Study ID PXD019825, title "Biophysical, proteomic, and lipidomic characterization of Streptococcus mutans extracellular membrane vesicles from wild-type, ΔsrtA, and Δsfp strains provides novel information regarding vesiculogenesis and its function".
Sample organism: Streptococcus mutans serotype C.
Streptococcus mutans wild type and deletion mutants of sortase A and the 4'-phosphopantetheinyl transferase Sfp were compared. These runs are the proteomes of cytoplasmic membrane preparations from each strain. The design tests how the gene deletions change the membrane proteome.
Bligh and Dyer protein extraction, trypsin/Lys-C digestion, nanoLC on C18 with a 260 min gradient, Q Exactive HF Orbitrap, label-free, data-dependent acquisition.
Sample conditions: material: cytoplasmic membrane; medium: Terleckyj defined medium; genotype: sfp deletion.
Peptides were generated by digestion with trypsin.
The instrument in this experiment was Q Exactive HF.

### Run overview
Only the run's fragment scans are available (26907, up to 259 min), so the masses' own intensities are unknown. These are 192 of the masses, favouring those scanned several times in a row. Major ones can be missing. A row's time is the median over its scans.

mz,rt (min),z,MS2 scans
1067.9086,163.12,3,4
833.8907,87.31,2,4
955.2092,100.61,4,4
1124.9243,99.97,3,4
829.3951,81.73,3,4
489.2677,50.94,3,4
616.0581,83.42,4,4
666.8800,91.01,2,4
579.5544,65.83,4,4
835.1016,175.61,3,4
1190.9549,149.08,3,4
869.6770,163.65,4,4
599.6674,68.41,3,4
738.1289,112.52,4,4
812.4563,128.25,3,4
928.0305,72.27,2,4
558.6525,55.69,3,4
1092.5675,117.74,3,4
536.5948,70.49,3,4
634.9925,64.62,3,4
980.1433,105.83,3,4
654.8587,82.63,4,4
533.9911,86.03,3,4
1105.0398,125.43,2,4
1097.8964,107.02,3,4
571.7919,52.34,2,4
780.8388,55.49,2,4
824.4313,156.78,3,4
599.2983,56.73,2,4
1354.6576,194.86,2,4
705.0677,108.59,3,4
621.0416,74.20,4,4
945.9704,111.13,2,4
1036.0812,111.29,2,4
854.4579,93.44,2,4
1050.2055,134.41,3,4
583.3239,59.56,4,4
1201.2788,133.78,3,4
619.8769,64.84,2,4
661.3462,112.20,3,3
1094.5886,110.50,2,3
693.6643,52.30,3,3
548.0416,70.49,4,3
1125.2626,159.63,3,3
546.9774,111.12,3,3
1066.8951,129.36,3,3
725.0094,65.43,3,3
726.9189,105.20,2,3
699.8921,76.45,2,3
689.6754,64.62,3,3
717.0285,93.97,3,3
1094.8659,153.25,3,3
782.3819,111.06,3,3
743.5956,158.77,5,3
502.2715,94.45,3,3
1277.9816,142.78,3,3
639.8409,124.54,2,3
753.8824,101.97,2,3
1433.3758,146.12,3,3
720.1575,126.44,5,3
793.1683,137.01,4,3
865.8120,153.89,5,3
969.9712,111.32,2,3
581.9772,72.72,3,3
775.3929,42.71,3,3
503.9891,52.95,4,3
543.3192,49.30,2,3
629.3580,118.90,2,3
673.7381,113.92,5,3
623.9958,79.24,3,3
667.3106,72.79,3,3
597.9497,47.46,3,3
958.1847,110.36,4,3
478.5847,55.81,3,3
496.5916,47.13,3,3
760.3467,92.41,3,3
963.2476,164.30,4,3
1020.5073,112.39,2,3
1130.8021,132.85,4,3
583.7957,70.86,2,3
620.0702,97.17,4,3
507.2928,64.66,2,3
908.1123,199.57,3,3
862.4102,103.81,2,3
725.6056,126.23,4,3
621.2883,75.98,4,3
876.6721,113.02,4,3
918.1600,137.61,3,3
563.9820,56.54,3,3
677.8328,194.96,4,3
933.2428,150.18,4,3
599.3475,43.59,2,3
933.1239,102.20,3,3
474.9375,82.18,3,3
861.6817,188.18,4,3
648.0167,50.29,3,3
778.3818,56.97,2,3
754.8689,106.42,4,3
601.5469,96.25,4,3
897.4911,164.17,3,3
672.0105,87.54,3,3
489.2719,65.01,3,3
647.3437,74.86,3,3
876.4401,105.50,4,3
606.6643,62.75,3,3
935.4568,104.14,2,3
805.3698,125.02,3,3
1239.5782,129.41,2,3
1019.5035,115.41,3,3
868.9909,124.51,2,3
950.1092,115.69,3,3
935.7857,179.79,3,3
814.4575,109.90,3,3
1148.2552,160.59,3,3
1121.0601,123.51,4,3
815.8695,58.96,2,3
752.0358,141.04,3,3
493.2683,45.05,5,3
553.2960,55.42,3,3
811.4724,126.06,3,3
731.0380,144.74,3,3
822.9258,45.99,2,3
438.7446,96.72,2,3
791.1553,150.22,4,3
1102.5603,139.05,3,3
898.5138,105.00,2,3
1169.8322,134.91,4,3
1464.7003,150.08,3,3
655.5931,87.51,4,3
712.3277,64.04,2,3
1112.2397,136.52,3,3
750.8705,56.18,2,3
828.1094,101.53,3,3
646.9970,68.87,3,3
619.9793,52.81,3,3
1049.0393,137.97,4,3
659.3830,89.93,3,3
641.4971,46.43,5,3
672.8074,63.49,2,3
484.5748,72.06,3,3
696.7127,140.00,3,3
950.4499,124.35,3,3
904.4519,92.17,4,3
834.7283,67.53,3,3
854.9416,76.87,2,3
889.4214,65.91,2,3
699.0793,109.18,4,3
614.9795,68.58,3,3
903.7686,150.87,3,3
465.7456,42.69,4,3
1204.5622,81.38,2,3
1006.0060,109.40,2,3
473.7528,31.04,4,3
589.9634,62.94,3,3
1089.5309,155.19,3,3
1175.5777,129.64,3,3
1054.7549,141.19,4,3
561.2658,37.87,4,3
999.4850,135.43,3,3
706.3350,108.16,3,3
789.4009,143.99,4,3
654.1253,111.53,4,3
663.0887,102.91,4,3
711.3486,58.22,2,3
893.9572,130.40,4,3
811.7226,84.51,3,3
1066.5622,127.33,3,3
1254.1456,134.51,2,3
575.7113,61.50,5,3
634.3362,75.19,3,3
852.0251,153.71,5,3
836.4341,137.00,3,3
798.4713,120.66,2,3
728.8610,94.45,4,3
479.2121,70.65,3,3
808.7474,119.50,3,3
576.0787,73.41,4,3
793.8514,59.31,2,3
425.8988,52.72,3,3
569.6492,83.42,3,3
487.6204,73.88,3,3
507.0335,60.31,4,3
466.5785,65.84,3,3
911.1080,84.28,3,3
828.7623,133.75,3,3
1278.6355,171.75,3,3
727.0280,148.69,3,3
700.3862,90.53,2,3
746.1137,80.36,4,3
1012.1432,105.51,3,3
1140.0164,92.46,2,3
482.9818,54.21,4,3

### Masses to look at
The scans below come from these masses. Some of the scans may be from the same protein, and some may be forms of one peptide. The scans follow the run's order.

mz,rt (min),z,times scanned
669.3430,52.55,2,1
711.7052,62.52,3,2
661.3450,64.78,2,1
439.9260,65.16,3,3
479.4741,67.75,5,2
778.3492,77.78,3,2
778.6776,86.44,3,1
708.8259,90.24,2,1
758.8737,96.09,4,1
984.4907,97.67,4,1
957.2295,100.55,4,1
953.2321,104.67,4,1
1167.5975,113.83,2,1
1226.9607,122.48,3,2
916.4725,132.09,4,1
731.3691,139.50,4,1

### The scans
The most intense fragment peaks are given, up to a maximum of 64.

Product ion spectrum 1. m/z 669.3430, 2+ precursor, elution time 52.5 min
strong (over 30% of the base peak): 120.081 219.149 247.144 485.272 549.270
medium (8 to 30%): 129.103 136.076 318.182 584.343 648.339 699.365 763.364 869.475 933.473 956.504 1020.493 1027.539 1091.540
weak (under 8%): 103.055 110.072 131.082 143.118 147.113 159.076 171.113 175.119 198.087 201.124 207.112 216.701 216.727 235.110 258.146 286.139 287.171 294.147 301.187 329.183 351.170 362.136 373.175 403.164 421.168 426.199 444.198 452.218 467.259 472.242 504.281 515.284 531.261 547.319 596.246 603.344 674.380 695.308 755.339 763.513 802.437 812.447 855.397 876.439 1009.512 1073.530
Leading candidate: FVASGIDVPTGM(+15.99)K 99%
Source protein: Phospho-2-dehydro-3-deoxyheptonate aldolase (aroG, Q8DSF2)
Assignments: 147.113 [y1 +K], 294.147 [y2 +M(+15.99)], 351.170 [y3 +G], 452.218 [y4 +T], 549.270 [y5 +P], 648.339 [y6 +V], 763.364 [y7 +D], 876.439 [y8 +I], 933.473 [y9 +G], 1020.493 [y10 +S], 1091.540 [y11 +A], 247.144 [b2 +FV], 318.182 [b3 +A], 129.103 [y1-H2O], 287.171 [y3-CH4SO], 485.272 [y5-CH4SO], 531.261 [y5-H2O], 584.343 [y6-CH4SO], 699.365 [y7-CH4SO], 373.175 [y7-H2O(2+)], 812.447 [y8-CH4SO], 869.475 [y9-CH4SO], 956.504 [y10-CH4SO], 1027.539 [y11-CH4SO], 1073.530 [y11-H2O], 219.149 [a2], 131.082 [internal AS-CO], 143.118 [internal VA-CO], 159.076 [internal AS], 171.113 [internal VA], 258.146 [internal VAS], 286.139 [internal GID], 329.183 [internal ASGI], 403.164 [internal PTGM(+15.99)], 120.081 [immonium F]

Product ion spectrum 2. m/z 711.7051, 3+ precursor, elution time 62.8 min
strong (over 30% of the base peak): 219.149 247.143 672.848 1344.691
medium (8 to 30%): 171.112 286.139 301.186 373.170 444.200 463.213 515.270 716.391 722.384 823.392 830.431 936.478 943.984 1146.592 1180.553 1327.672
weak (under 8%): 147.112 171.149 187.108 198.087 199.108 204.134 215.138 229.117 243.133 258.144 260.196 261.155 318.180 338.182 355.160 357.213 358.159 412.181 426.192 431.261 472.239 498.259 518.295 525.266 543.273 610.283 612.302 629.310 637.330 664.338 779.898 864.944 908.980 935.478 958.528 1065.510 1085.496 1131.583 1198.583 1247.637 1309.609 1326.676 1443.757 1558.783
Against scan 1, the neutral mass is about 795.42 Da heavier. The peaks in common include that scan's b2, b3 and y1. Moved by the same mass: that scan's y3 to 1146.592 (y11 here), y4 to 1247.637 (y12 here), y5 to 1344.691 (y13 here), y6 to 1443.757 (y14 here), y7 to 1558.783 (y15 here).
Leading candidate: FVASGIDVPTGMKNPTSGNLK 99%
Source protein: Phospho-2-dehydro-3-deoxyheptonate aldolase (aroG, Q8DSF2)
Assignments: 147.112 [y1 +K], 260.196 [y2 +L], 431.261 [y4 +GN], 518.295 [y5 +S], 716.391 [y7 +PT], 830.431 [y8 +N], 958.528 [y9 +K], 1146.592 [y11 +GM], 1247.637 [y12 +T], 1344.691 [y13 +P], 672.848 [y13(2+)], 1443.757 [y14 +V], 722.384 [y14(2+)], 1558.783 [y15 +D], 779.898 [y15(2+)], 864.944 [y17(2+) +GI], 943.984 [y19(2+) +AS], 247.143 [b2 +FV], 318.180 [b3 +A], 357.213 [y3-NH3], 1326.676 [y13-H2O], 1327.672 [y13-NH3], 664.338 [y13-NH3(2+)], 935.478 [y19-NH3(2+)], 219.149 [a2], 171.112 [internal VA], 199.108 [internal PT], 229.117 [internal ID], 258.144 [internal VAS], 286.139 [internal GID], 373.170 [internal SGID], 629.310 [internal PTGMKN]

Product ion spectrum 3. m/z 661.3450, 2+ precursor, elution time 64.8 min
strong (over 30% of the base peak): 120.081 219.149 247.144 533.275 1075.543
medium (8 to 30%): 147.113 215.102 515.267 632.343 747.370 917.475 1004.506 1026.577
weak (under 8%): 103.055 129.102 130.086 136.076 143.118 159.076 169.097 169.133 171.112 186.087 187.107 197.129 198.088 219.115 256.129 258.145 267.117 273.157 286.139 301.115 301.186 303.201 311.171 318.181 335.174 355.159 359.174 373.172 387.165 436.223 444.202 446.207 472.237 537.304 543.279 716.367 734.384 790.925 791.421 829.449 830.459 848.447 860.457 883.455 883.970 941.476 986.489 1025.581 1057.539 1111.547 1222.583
Against scan 1, this peptide measures about 16.00 Da lighter. The peaks in common include that scan's b2, b3 and y1. Shifted by that mass: that scan's y3 to 335.174, y4 to 436.223, y5 to 533.275, y6 to 632.343, y7 to 747.370.
Leading candidate: FVASGIDVPTGMK 99%
Source protein: Phospho-2-dehydro-3-deoxyheptonate aldolase (aroG, Q8DSF2)
Assignments: 147.113 [y1 +K], 335.174 [y3 +GM], 436.223 [y4 +T], 533.275 [y5 +P], 632.343 [y6 +V], 747.370 [y7 +D], 860.457 [y8 +I], 917.475 [y9 +G], 1004.506 [y10 +S], 1075.543 [y11 +A], 247.144 [b2 +FV], 318.181 [b3 +A], 129.102 [y1-H2O], 130.086 [y1-NH3], 515.267 [y5-H2O], 986.489 [y10-H2O], 1057.539 [y11-H2O], 219.149 [a2], 143.118 [internal VA-CO], 159.076 [internal AS], 169.133 [internal VP-CO], 171.112 [internal VA], 187.107 [internal DV-CO], 197.129 [internal VP], 215.102 [internal DV], 256.129 [internal PTG], 258.145 [internal VAS], 286.139 [internal GID], 373.172 [internal SGID], 120.081 [immonium F]

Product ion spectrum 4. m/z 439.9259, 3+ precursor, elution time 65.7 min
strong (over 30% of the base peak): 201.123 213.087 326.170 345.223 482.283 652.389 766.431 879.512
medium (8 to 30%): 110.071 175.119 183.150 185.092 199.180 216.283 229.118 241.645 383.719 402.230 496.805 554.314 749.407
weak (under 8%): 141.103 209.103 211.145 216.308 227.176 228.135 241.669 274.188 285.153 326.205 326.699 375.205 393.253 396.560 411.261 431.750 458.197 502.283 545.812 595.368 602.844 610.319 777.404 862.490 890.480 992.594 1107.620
Leading candidate: LPDLINGIHAVR 99%
Source protein: Phospho-2-dehydro-3-deoxyheptonate aldolase (aroG, Q8DSF2)
Assignments: 175.119 [y1 +R], 274.188 [y2 +V], 345.223 [y3 +A], 482.283 [y4 +H], 241.645 [y4(2+)], 595.368 [y5 +I], 652.389 [y6 +G], 326.699 [y6(2+)], 766.431 [y7 +N], 383.719 [y7(2+)], 879.512 [y8 +I], 992.594 [y9 +L], 496.805 [y9(2+)], 1107.620 [y10 +D], 554.314 [y10(2+)], 602.844 [y11(2+) +P], 402.230 [y11(3+)], 211.145 [b2 +LP], 326.170 [b3 +D], 749.407 [y7-NH3], 375.205 [y7-NH3(2+)], 862.490 [y8-NH3], 431.750 [y8-NH3(2+)], 545.812 [y10-NH3(2+)], 183.150 [a2], 185.092 [internal PD-CO], 199.180 [internal LI-CO], 201.123 [internal DL-CO], 209.103 [internal HA], 213.087 [internal PD], 227.176 [internal LI], 228.135 [internal IN], 229.118 [internal DL], 285.153 [internal ING], 610.319 [internal PDLING], 110.071 [immonium H]

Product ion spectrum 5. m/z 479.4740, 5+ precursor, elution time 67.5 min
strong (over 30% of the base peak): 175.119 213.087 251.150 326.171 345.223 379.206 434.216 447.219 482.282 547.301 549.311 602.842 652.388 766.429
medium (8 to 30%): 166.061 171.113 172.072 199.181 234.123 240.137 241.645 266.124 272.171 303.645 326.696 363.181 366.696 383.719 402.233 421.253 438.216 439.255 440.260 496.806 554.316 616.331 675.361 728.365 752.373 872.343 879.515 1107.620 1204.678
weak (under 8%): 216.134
Relative to scan 4, the neutral mass is about 1075.58 Da heavier. Recurring here: scan 4's y7, y7(2+), y8, y9(2+), y10, y10(2+), y11(2+) and y11(3+).
Leading candidate: GLIHQPNTSKLPDLINGIHAVR 99%
Source protein: Phospho-2-dehydro-3-deoxyheptonate aldolase (aroG, Q8DSF2)
Assignments: 175.119 [y1 +R], 345.223 [y3 +AV], 482.282 [y4 +H], 241.645 [y4(2+)], 652.388 [y6 +GI], 326.696 [y6(2+)], 766.429 [y7 +N], 383.719 [y7(2+)], 879.515 [y8 +I], 440.260 [y8(2+)], 496.806 [y9(2+) +L], 1107.620 [y10 +D], 554.316 [y10(2+)], 1204.678 [y11 +P], 602.842 [y11(2+)], 402.233 [y11(3+)], 171.113 [b2 +GL], 421.253 [b4 +IH], 549.311 [b5 +Q], 172.072 [internal NG], 213.087 [internal PD], 216.134 [internal SK], 251.150 [internal IH], 266.124 [internal HQ], 326.171 [internal LPD], 379.206 [internal IHQ], 439.255 [internal LPDL]

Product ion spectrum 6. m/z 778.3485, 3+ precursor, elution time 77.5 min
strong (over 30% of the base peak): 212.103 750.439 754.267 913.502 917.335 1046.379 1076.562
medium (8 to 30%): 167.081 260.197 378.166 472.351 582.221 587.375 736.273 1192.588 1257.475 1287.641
Leading candidate: GGSNEHGDYEPNYYYDVLLK 99%
Source protein: Phospho-2-dehydro-3-deoxyheptonate aldolase (aroG, Q8DSF2)
Assignments: 260.197 [y2 +LK], 472.351 [y4 +VL], 587.375 [y5 +D], 750.439 [y6 +Y], 913.502 [y7 +Y], 1076.562 [y8 +Y], 582.221 [b6], 754.267 [b8 +GD], 917.335 [b9 +Y], 1046.379 [b10 +E], 1257.475 [b12 +PN], 736.273 [b8-H2O], 212.103 [internal PN], 378.166 [internal YDV]

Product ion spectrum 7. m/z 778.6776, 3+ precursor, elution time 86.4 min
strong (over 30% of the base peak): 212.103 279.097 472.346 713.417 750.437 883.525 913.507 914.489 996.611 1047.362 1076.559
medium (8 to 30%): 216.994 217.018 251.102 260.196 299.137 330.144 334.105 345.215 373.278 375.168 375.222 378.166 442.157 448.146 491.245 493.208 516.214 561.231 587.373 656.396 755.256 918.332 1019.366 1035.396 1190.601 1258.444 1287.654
Relative to scan 6, the neutral mass is about 0.99 Da heavier. Recurring here: scan 6's y2, y4, y5, y6, y7 and y8. Moved by the same mass: that scan's b8 to 755.256, b10 to 1047.362, b12 to 1258.444.
Leading candidate: GGSN(+0.98)EHGDYEPNYYYDVLLK 85% or other 15%
Source protein: Phospho-2-dehydro-3-deoxyheptonate aldolase (aroG, Q8DSF2)
Assignments: 260.196 [y2 +LK], 373.278 [y3 +L], 472.346 [y4 +V], 587.373 [y5 +D], 750.437 [y6 +Y], 913.507 [y7 +Y], 1076.559 [y8 +Y], 1190.601 [y9 +N], 1287.654 [y10 +P], 755.256 [b8], 1047.362 [b10 +YE], 1258.444 [b12 +PN], 1019.366 [a10], 212.103 [internal PN], 251.102 [internal DY-CO], 279.097 [internal DY], 378.166 [internal YDV], 442.157 [internal YYD], 491.245 [internal YDVL]

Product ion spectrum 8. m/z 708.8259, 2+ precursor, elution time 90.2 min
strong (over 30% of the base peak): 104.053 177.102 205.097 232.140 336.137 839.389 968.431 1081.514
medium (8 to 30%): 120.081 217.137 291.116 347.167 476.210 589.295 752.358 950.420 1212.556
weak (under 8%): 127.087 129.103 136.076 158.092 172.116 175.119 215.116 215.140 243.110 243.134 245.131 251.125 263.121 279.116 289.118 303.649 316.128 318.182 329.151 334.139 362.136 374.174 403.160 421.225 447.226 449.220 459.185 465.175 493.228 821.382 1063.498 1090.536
Leading candidate: GFMIESYLEDGR 99%
Source protein: Phospho-2-dehydro-3-deoxyheptonate aldolase (aroG, Q8DSF2)
Assignments: 175.119 [y1 +R], 232.140 [y2 +G], 347.167 [y3 +D], 476.210 [y4 +E], 589.295 [y5 +L], 752.358 [y6 +Y], 839.389 [y7 +S], 968.431 [y8 +E], 1081.514 [y9 +I], 1212.556 [y10 +M], 205.097 [b2 +GF], 336.137 [b3 +M], 449.220 [b4 +I], 158.092 [y1-NH3], 215.116 [y2-NH3], 459.185 [y4-NH3], 821.382 [y7-H2O], 950.420 [y8-H2O], 1063.498 [y9-H2O], 177.102 [a2], 421.225 [a4], 215.140 [internal IE-CO], 217.137 [internal MI-CO], 243.134 [internal IE], 245.131 [internal MI], 279.116 [internal FM], 374.174 [internal MIE], 493.228 [internal IESY], 104.053 [immonium M], 120.081 [immonium F], 136.076 [immonium Y]

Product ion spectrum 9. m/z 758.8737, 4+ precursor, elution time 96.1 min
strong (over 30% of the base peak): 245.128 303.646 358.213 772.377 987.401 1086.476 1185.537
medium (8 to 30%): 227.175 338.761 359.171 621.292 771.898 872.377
Leading candidate: LIQQYENM(+15.99)NLINPFIVVDTNHDNSGK 60% or other 40%
Source protein: Phospho-2-dehydro-3-deoxyheptonate aldolase (aroG, Q8DSF2), if the peptide is right
Assignments: 872.377 [y8], 987.401 [y9 +D], 1086.476 [y10 +V], 1185.537 [y11 +V], 227.175 [b2 +LI], 245.128 [internal PF], 359.171 [internal NPF]

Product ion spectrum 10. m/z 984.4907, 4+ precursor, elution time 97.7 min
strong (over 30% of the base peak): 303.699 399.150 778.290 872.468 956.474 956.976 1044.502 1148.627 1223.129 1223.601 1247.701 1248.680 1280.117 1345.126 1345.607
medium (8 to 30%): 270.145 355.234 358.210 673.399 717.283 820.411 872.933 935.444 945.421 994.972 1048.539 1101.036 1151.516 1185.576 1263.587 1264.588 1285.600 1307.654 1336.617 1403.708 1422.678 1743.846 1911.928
Leading candidate: LIQQYENM(+15.99)NLINPFIVVDTNHDNSGKNYLEQVR 90%
Source protein: Phospho-2-dehydro-3-deoxyheptonate aldolase (aroG, Q8DSF2)
Assignments: 1307.654 [y11], 1422.678 [y12 +D], 945.421 [y16(2+)], 994.972 [y17(2+) +V], 1044.502 [y18(2+) +V], 1101.036 [y19(2+) +I], 1280.117 [y22(2+) +NPF], 1263.587 [b10], 358.210 [internal PFI], 1264.588 [b10 iso1]

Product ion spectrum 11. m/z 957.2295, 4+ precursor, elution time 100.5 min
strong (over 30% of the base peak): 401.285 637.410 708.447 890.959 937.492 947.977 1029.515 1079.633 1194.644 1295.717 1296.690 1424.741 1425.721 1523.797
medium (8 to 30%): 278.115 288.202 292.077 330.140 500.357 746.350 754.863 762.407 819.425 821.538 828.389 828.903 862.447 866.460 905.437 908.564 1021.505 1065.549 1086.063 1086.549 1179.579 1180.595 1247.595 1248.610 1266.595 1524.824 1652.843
Leading candidate: VM(+15.99)LNALHAAQNSQNFIYNGAEVETDGNSLAHVILR 99%
Source protein: Phospho-2-dehydro-3-deoxyheptonate aldolase (aroG, Q8DSF2)
Assignments: 288.202 [y2 +LR], 401.285 [y3 +I], 500.357 [y4 +V], 637.410 [y5 +H], 708.447 [y6 +A], 821.538 [y7 +L], 908.564 [y8 +S], 1079.633 [y10 +GN], 1194.644 [y11 +D], 1295.717 [y12 +T], 1424.741 [y13 +E], 1523.797 [y14 +V], 762.407 [y14(2+)], 1652.843 [y15 +E], 862.447 [y16(2+) +A], 890.959 [y17(2+) +G], 947.977 [y18(2+) +N], 1029.515 [y19(2+) +Y], 1086.063 [y20(2+) +I], 866.460 [b8], 937.492 [b9 +A], 1065.549 [b10 +Q], 1179.579 [b11 +N], 754.863 [b14(2+) +SQN], 828.389 [b15(2+) +F], 1248.610 [b12-H2O], 746.350 [b14-NH3(2+)], 330.140 [internal QNS]

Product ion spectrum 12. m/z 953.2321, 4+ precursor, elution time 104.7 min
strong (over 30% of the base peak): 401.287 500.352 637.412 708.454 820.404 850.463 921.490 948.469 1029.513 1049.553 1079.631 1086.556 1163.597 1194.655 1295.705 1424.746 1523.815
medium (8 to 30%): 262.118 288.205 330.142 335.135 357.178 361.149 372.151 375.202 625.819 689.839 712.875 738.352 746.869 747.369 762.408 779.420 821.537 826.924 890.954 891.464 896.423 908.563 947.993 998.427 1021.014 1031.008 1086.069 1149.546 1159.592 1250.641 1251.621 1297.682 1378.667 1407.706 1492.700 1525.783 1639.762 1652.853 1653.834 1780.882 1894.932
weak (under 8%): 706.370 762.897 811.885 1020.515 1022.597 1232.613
Relative to scan 11, the neutral mass is about 15.99 Da lighter. Recurring here: scan 11's y13, y14, y14(2+), y15, y17(2+), y18(2+), y19(2+) and y20(2+). Moved by the same mass, divided by the ion's charge: that scan's b8 to 850.463, b9 to 921.490, b10 to 1049.553, b11 to 1163.597, b14(2+) to 746.869.
Leading candidate: VMLNALHAAQNSQNFIYNGAEVETDGNSLAHVILR 99%
Source protein: Phospho-2-dehydro-3-deoxyheptonate aldolase (aroG, Q8DSF2)
Assignments: 288.205 [y2 +LR], 401.287 [y3 +I], 500.352 [y4 +V], 637.412 [y5 +H], 708.454 [y6 +A], 821.537 [y7 +L], 908.563 [y8 +S], 1022.597 [y9 +N], 1079.631 [y10 +G], 1194.655 [y11 +D], 1295.705 [y12 +T], 1424.746 [y13 +E], 712.875 [y13(2+)], 1523.815 [y14 +V], 762.408 [y14(2+)], 1652.853 [y15 +E], 826.924 [y15(2+)], 890.954 [y17(2+) +GA], 1894.932 [y18 +N], 947.993 [y18(2+)], 1029.513 [y19(2+) +Y], 1086.069 [y20(2+) +I], 1159.592 [y21(2+) +F], 779.420 [b7], 850.463 [b8 +A], 921.490 [b9 +A], 1049.553 [b10 +Q], 1163.597 [b11 +N], 1250.641 [b12 +S], 625.819 [b12(2+)], 1378.667 [b13 +Q], 689.839 [b13(2+)], 746.869 [b14(2+) +N], 820.404 [b15(2+) +F], 1407.706 [y13-NH3], 1020.515 [y19-H2O(2+)], 1021.014 [y19-NH3(2+)], 1232.613 [b12-H2O], 738.352 [b14-NH3(2+)], 811.885 [b15-NH3(2+)], 262.118 [internal NF], 330.142 [internal QNS], 335.135 [internal YNG], 357.178 [internal GAEV], 372.151 [internal NGAE], 375.202 [internal NFI], 891.464 [y17(2+) iso1]

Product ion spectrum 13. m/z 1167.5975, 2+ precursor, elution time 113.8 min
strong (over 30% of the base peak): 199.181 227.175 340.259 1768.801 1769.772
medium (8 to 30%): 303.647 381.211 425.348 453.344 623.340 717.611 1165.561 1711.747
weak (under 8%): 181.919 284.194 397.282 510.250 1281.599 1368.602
Leading candidate: LLLIIGPC(+57.02)SSDNEEAVLEYAK 90%
Source protein: Phospho-2-dehydro-3-deoxyheptonate aldolase (aroG, Q8DSF2)
Assignments: 381.211 [y3 +YAK], 510.250 [y4 +E], 623.340 [y5 +L], 1165.561 [y10], 1711.747 [y15], 227.175 [b2 +LL], 340.259 [b3 +L], 453.344 [b4 +I], 199.181 [a2], 425.348 [a4], 397.282 [internal LIIG]

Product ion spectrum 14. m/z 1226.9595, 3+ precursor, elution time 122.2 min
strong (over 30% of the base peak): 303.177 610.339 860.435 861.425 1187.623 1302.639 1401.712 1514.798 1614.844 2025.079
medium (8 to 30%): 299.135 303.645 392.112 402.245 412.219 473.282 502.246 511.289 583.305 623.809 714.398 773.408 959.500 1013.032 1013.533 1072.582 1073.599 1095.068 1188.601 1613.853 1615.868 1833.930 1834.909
Leading candidate: VITETGLTTADEM(+15.99)LYPSNLVLVDDLVSYHAVGAR 90%
Source protein: Phospho-2-dehydro-3-deoxyheptonate aldolase (aroG, Q8DSF2)
Assignments: 303.177 [y3 +GAR], 402.245 [y4 +V], 473.282 [y5 +A], 610.339 [y6 +H], 773.408 [y7 +Y], 860.435 [y8 +S], 959.500 [y9 +V], 1072.582 [y10 +L], 1187.623 [y11 +D], 1302.639 [y12 +D], 1401.712 [y13 +V], 1514.798 [y14 +L], 1613.853 [y15 +V], 2025.079 [y19], 1013.032 [y19(2+)], 714.398 [b7], 583.305 [b6-H2O], 299.135 [internal PSN], 392.112 [internal DEM(+15.99)], 412.219 [internal PSNL], 511.289 [internal PSNLV], 1013.533 [y19(2+) iso1], 1614.844 [y15 iso1]

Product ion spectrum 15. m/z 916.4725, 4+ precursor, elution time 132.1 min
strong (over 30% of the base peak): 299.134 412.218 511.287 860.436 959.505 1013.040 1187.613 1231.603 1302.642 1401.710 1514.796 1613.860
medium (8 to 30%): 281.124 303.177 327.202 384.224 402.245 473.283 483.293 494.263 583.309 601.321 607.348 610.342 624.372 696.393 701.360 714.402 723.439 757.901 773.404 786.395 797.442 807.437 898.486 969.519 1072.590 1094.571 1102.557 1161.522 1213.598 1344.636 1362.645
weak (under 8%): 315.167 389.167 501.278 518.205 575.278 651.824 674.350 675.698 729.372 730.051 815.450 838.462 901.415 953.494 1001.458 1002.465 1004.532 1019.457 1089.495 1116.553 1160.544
Compared with scan 14, this peptide measures about 16.00 Da lighter. Recurring here: that scan's y9, y10, y11, y12, y13, y14, y15 and y19(2+).
Leading candidate: VITETGLTTADEMLYPSNLVLVDDLVSYHAVGAR 99%
Source protein: Phospho-2-dehydro-3-deoxyheptonate aldolase (aroG, Q8DSF2)
Assignments: 303.177 [y3 +GAR], 402.245 [y4 +V], 473.283 [y5 +A], 610.342 [y6 +H], 773.404 [y7 +Y], 860.436 [y8 +S], 959.505 [y9 +V], 1072.590 [y10 +L], 1187.613 [y11 +D], 1302.642 [y12 +D], 651.824 [y12(2+)], 1401.710 [y13 +V], 701.360 [y13(2+)], 1514.796 [y14 +L], 757.901 [y14(2+)], 1613.860 [y15 +V], 807.437 [y15(2+)], 1013.040 [y19(2+)], 675.698 [y19(3+)], 1094.571 [y20(2+) +Y], 730.051 [y20(3+)], 601.321 [b6], 714.402 [b7 +L], 815.450 [b8 +T], 1102.557 [b11 +TAD], 1231.603 [b12 +E], 1362.645 [b13 +M], 1004.532 [y19-NH3(2+)], 583.309 [b6-H2O], 696.393 [b7-H2O], 797.442 [b8-H2O], 898.486 [b9-H2O], 969.519 [b10-H2O], 1213.598 [b12-H2O], 1344.636 [b13-H2O], 281.124 [internal PSN-H2O], 299.134 [internal PSN], 315.167 [internal SNL], 327.202 [internal NLV], 389.167 [internal TETG], 412.218 [internal PSNL], 511.287 [internal PSNLV], 624.372 [internal PSNLVL]
Probable second peptide in the scan: NMITGAAQMDGAILVVASTDGPMPQTR, 3+, precursor 915.78. Ions: 501.278 [y4], 729.372 [y6], 786.395 [y7], 901.415 [y8], 1002.465 [y9], 1089.495 [y10]

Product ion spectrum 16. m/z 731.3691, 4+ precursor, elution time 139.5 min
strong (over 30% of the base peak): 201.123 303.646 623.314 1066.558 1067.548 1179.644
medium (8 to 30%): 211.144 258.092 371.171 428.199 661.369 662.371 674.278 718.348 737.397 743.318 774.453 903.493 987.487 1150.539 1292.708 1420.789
Leading candidate: SITDPC(+57.02)LGWENTQQLIYEIYHTLK 90%
Source protein: Phospho-2-dehydro-3-deoxyheptonate aldolase (aroG, Q8DSF2)
Assignments: 661.369 [y5], 774.453 [y6 +I], 903.493 [y7 +E], 1066.558 [y8 +Y], 1179.644 [y9 +I], 1420.789 [y11 +QL], 201.123 [b2 +SI], 674.278 [b6], 258.092 [internal PC(+57.02)], 428.199 [internal PC(+57.02)LG], 743.318 [internal PC(+57.02)LGWE]

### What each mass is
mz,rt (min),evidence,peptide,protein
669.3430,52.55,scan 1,FVASGIDVPTGM(+15.99)K,aroG
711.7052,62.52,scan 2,FVASGIDVPTGMKNPTSGNLK,aroG
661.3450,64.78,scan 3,FVASGIDVPTGMK,aroG
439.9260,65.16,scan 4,LPDLINGIHAVR,aroG
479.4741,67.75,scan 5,GLIHQPNTSKLPDLINGIHAVR,aroG
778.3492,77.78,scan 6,GGSNEHGDYEPNYYYDVLLK,aroG
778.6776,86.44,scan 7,GGSN(+0.98)EHGDYEPNYYYDVLLK,aroG
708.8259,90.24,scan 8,GFMIESYLEDGR,aroG
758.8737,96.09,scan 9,LIQQYENM(+15.99)NLINPFIVVDTNHDNSGK (uncertain),"aroG, if the peptide is right"
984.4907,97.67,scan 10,LIQQYENM(+15.99)NLINPFIVVDTNHDNSGKNYLEQVR,aroG
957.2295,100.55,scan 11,VM(+15.99)LNALHAAQNSQNFIYNGAEVETDGNSLAHVILR,aroG
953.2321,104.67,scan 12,VMLNALHAAQNSQNFIYNGAEVETDGNSLAHVILR,aroG
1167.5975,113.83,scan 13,LLLIIGPC(+57.02)SSDNEEAVLEYAK,aroG
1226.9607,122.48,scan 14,VITETGLTTADEM(+15.99)LYPSNLVLVDDLVSYHAVGAR,aroG
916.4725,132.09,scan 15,VITETGLTTADEMLYPSNLVLVDDLVSYHAVGAR,aroG
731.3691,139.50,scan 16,SITDPC(+57.02)LGWENTQQLIYEIYHTLK,aroG

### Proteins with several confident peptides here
- Scans 1, 2, 3, 4, 5, 6, 7, 8, 10, 11, 12, 13, 14, 15 and 16: 11 peptides of Phospho-2-dehydro-3-deoxyheptonate aldolase (aroG, Q8DSF2). These scans cover residues 47-67, 100-121, 127-160, 169-277, 298-309 and 319-342 of its 344 residues. Scan 9 may belong here too.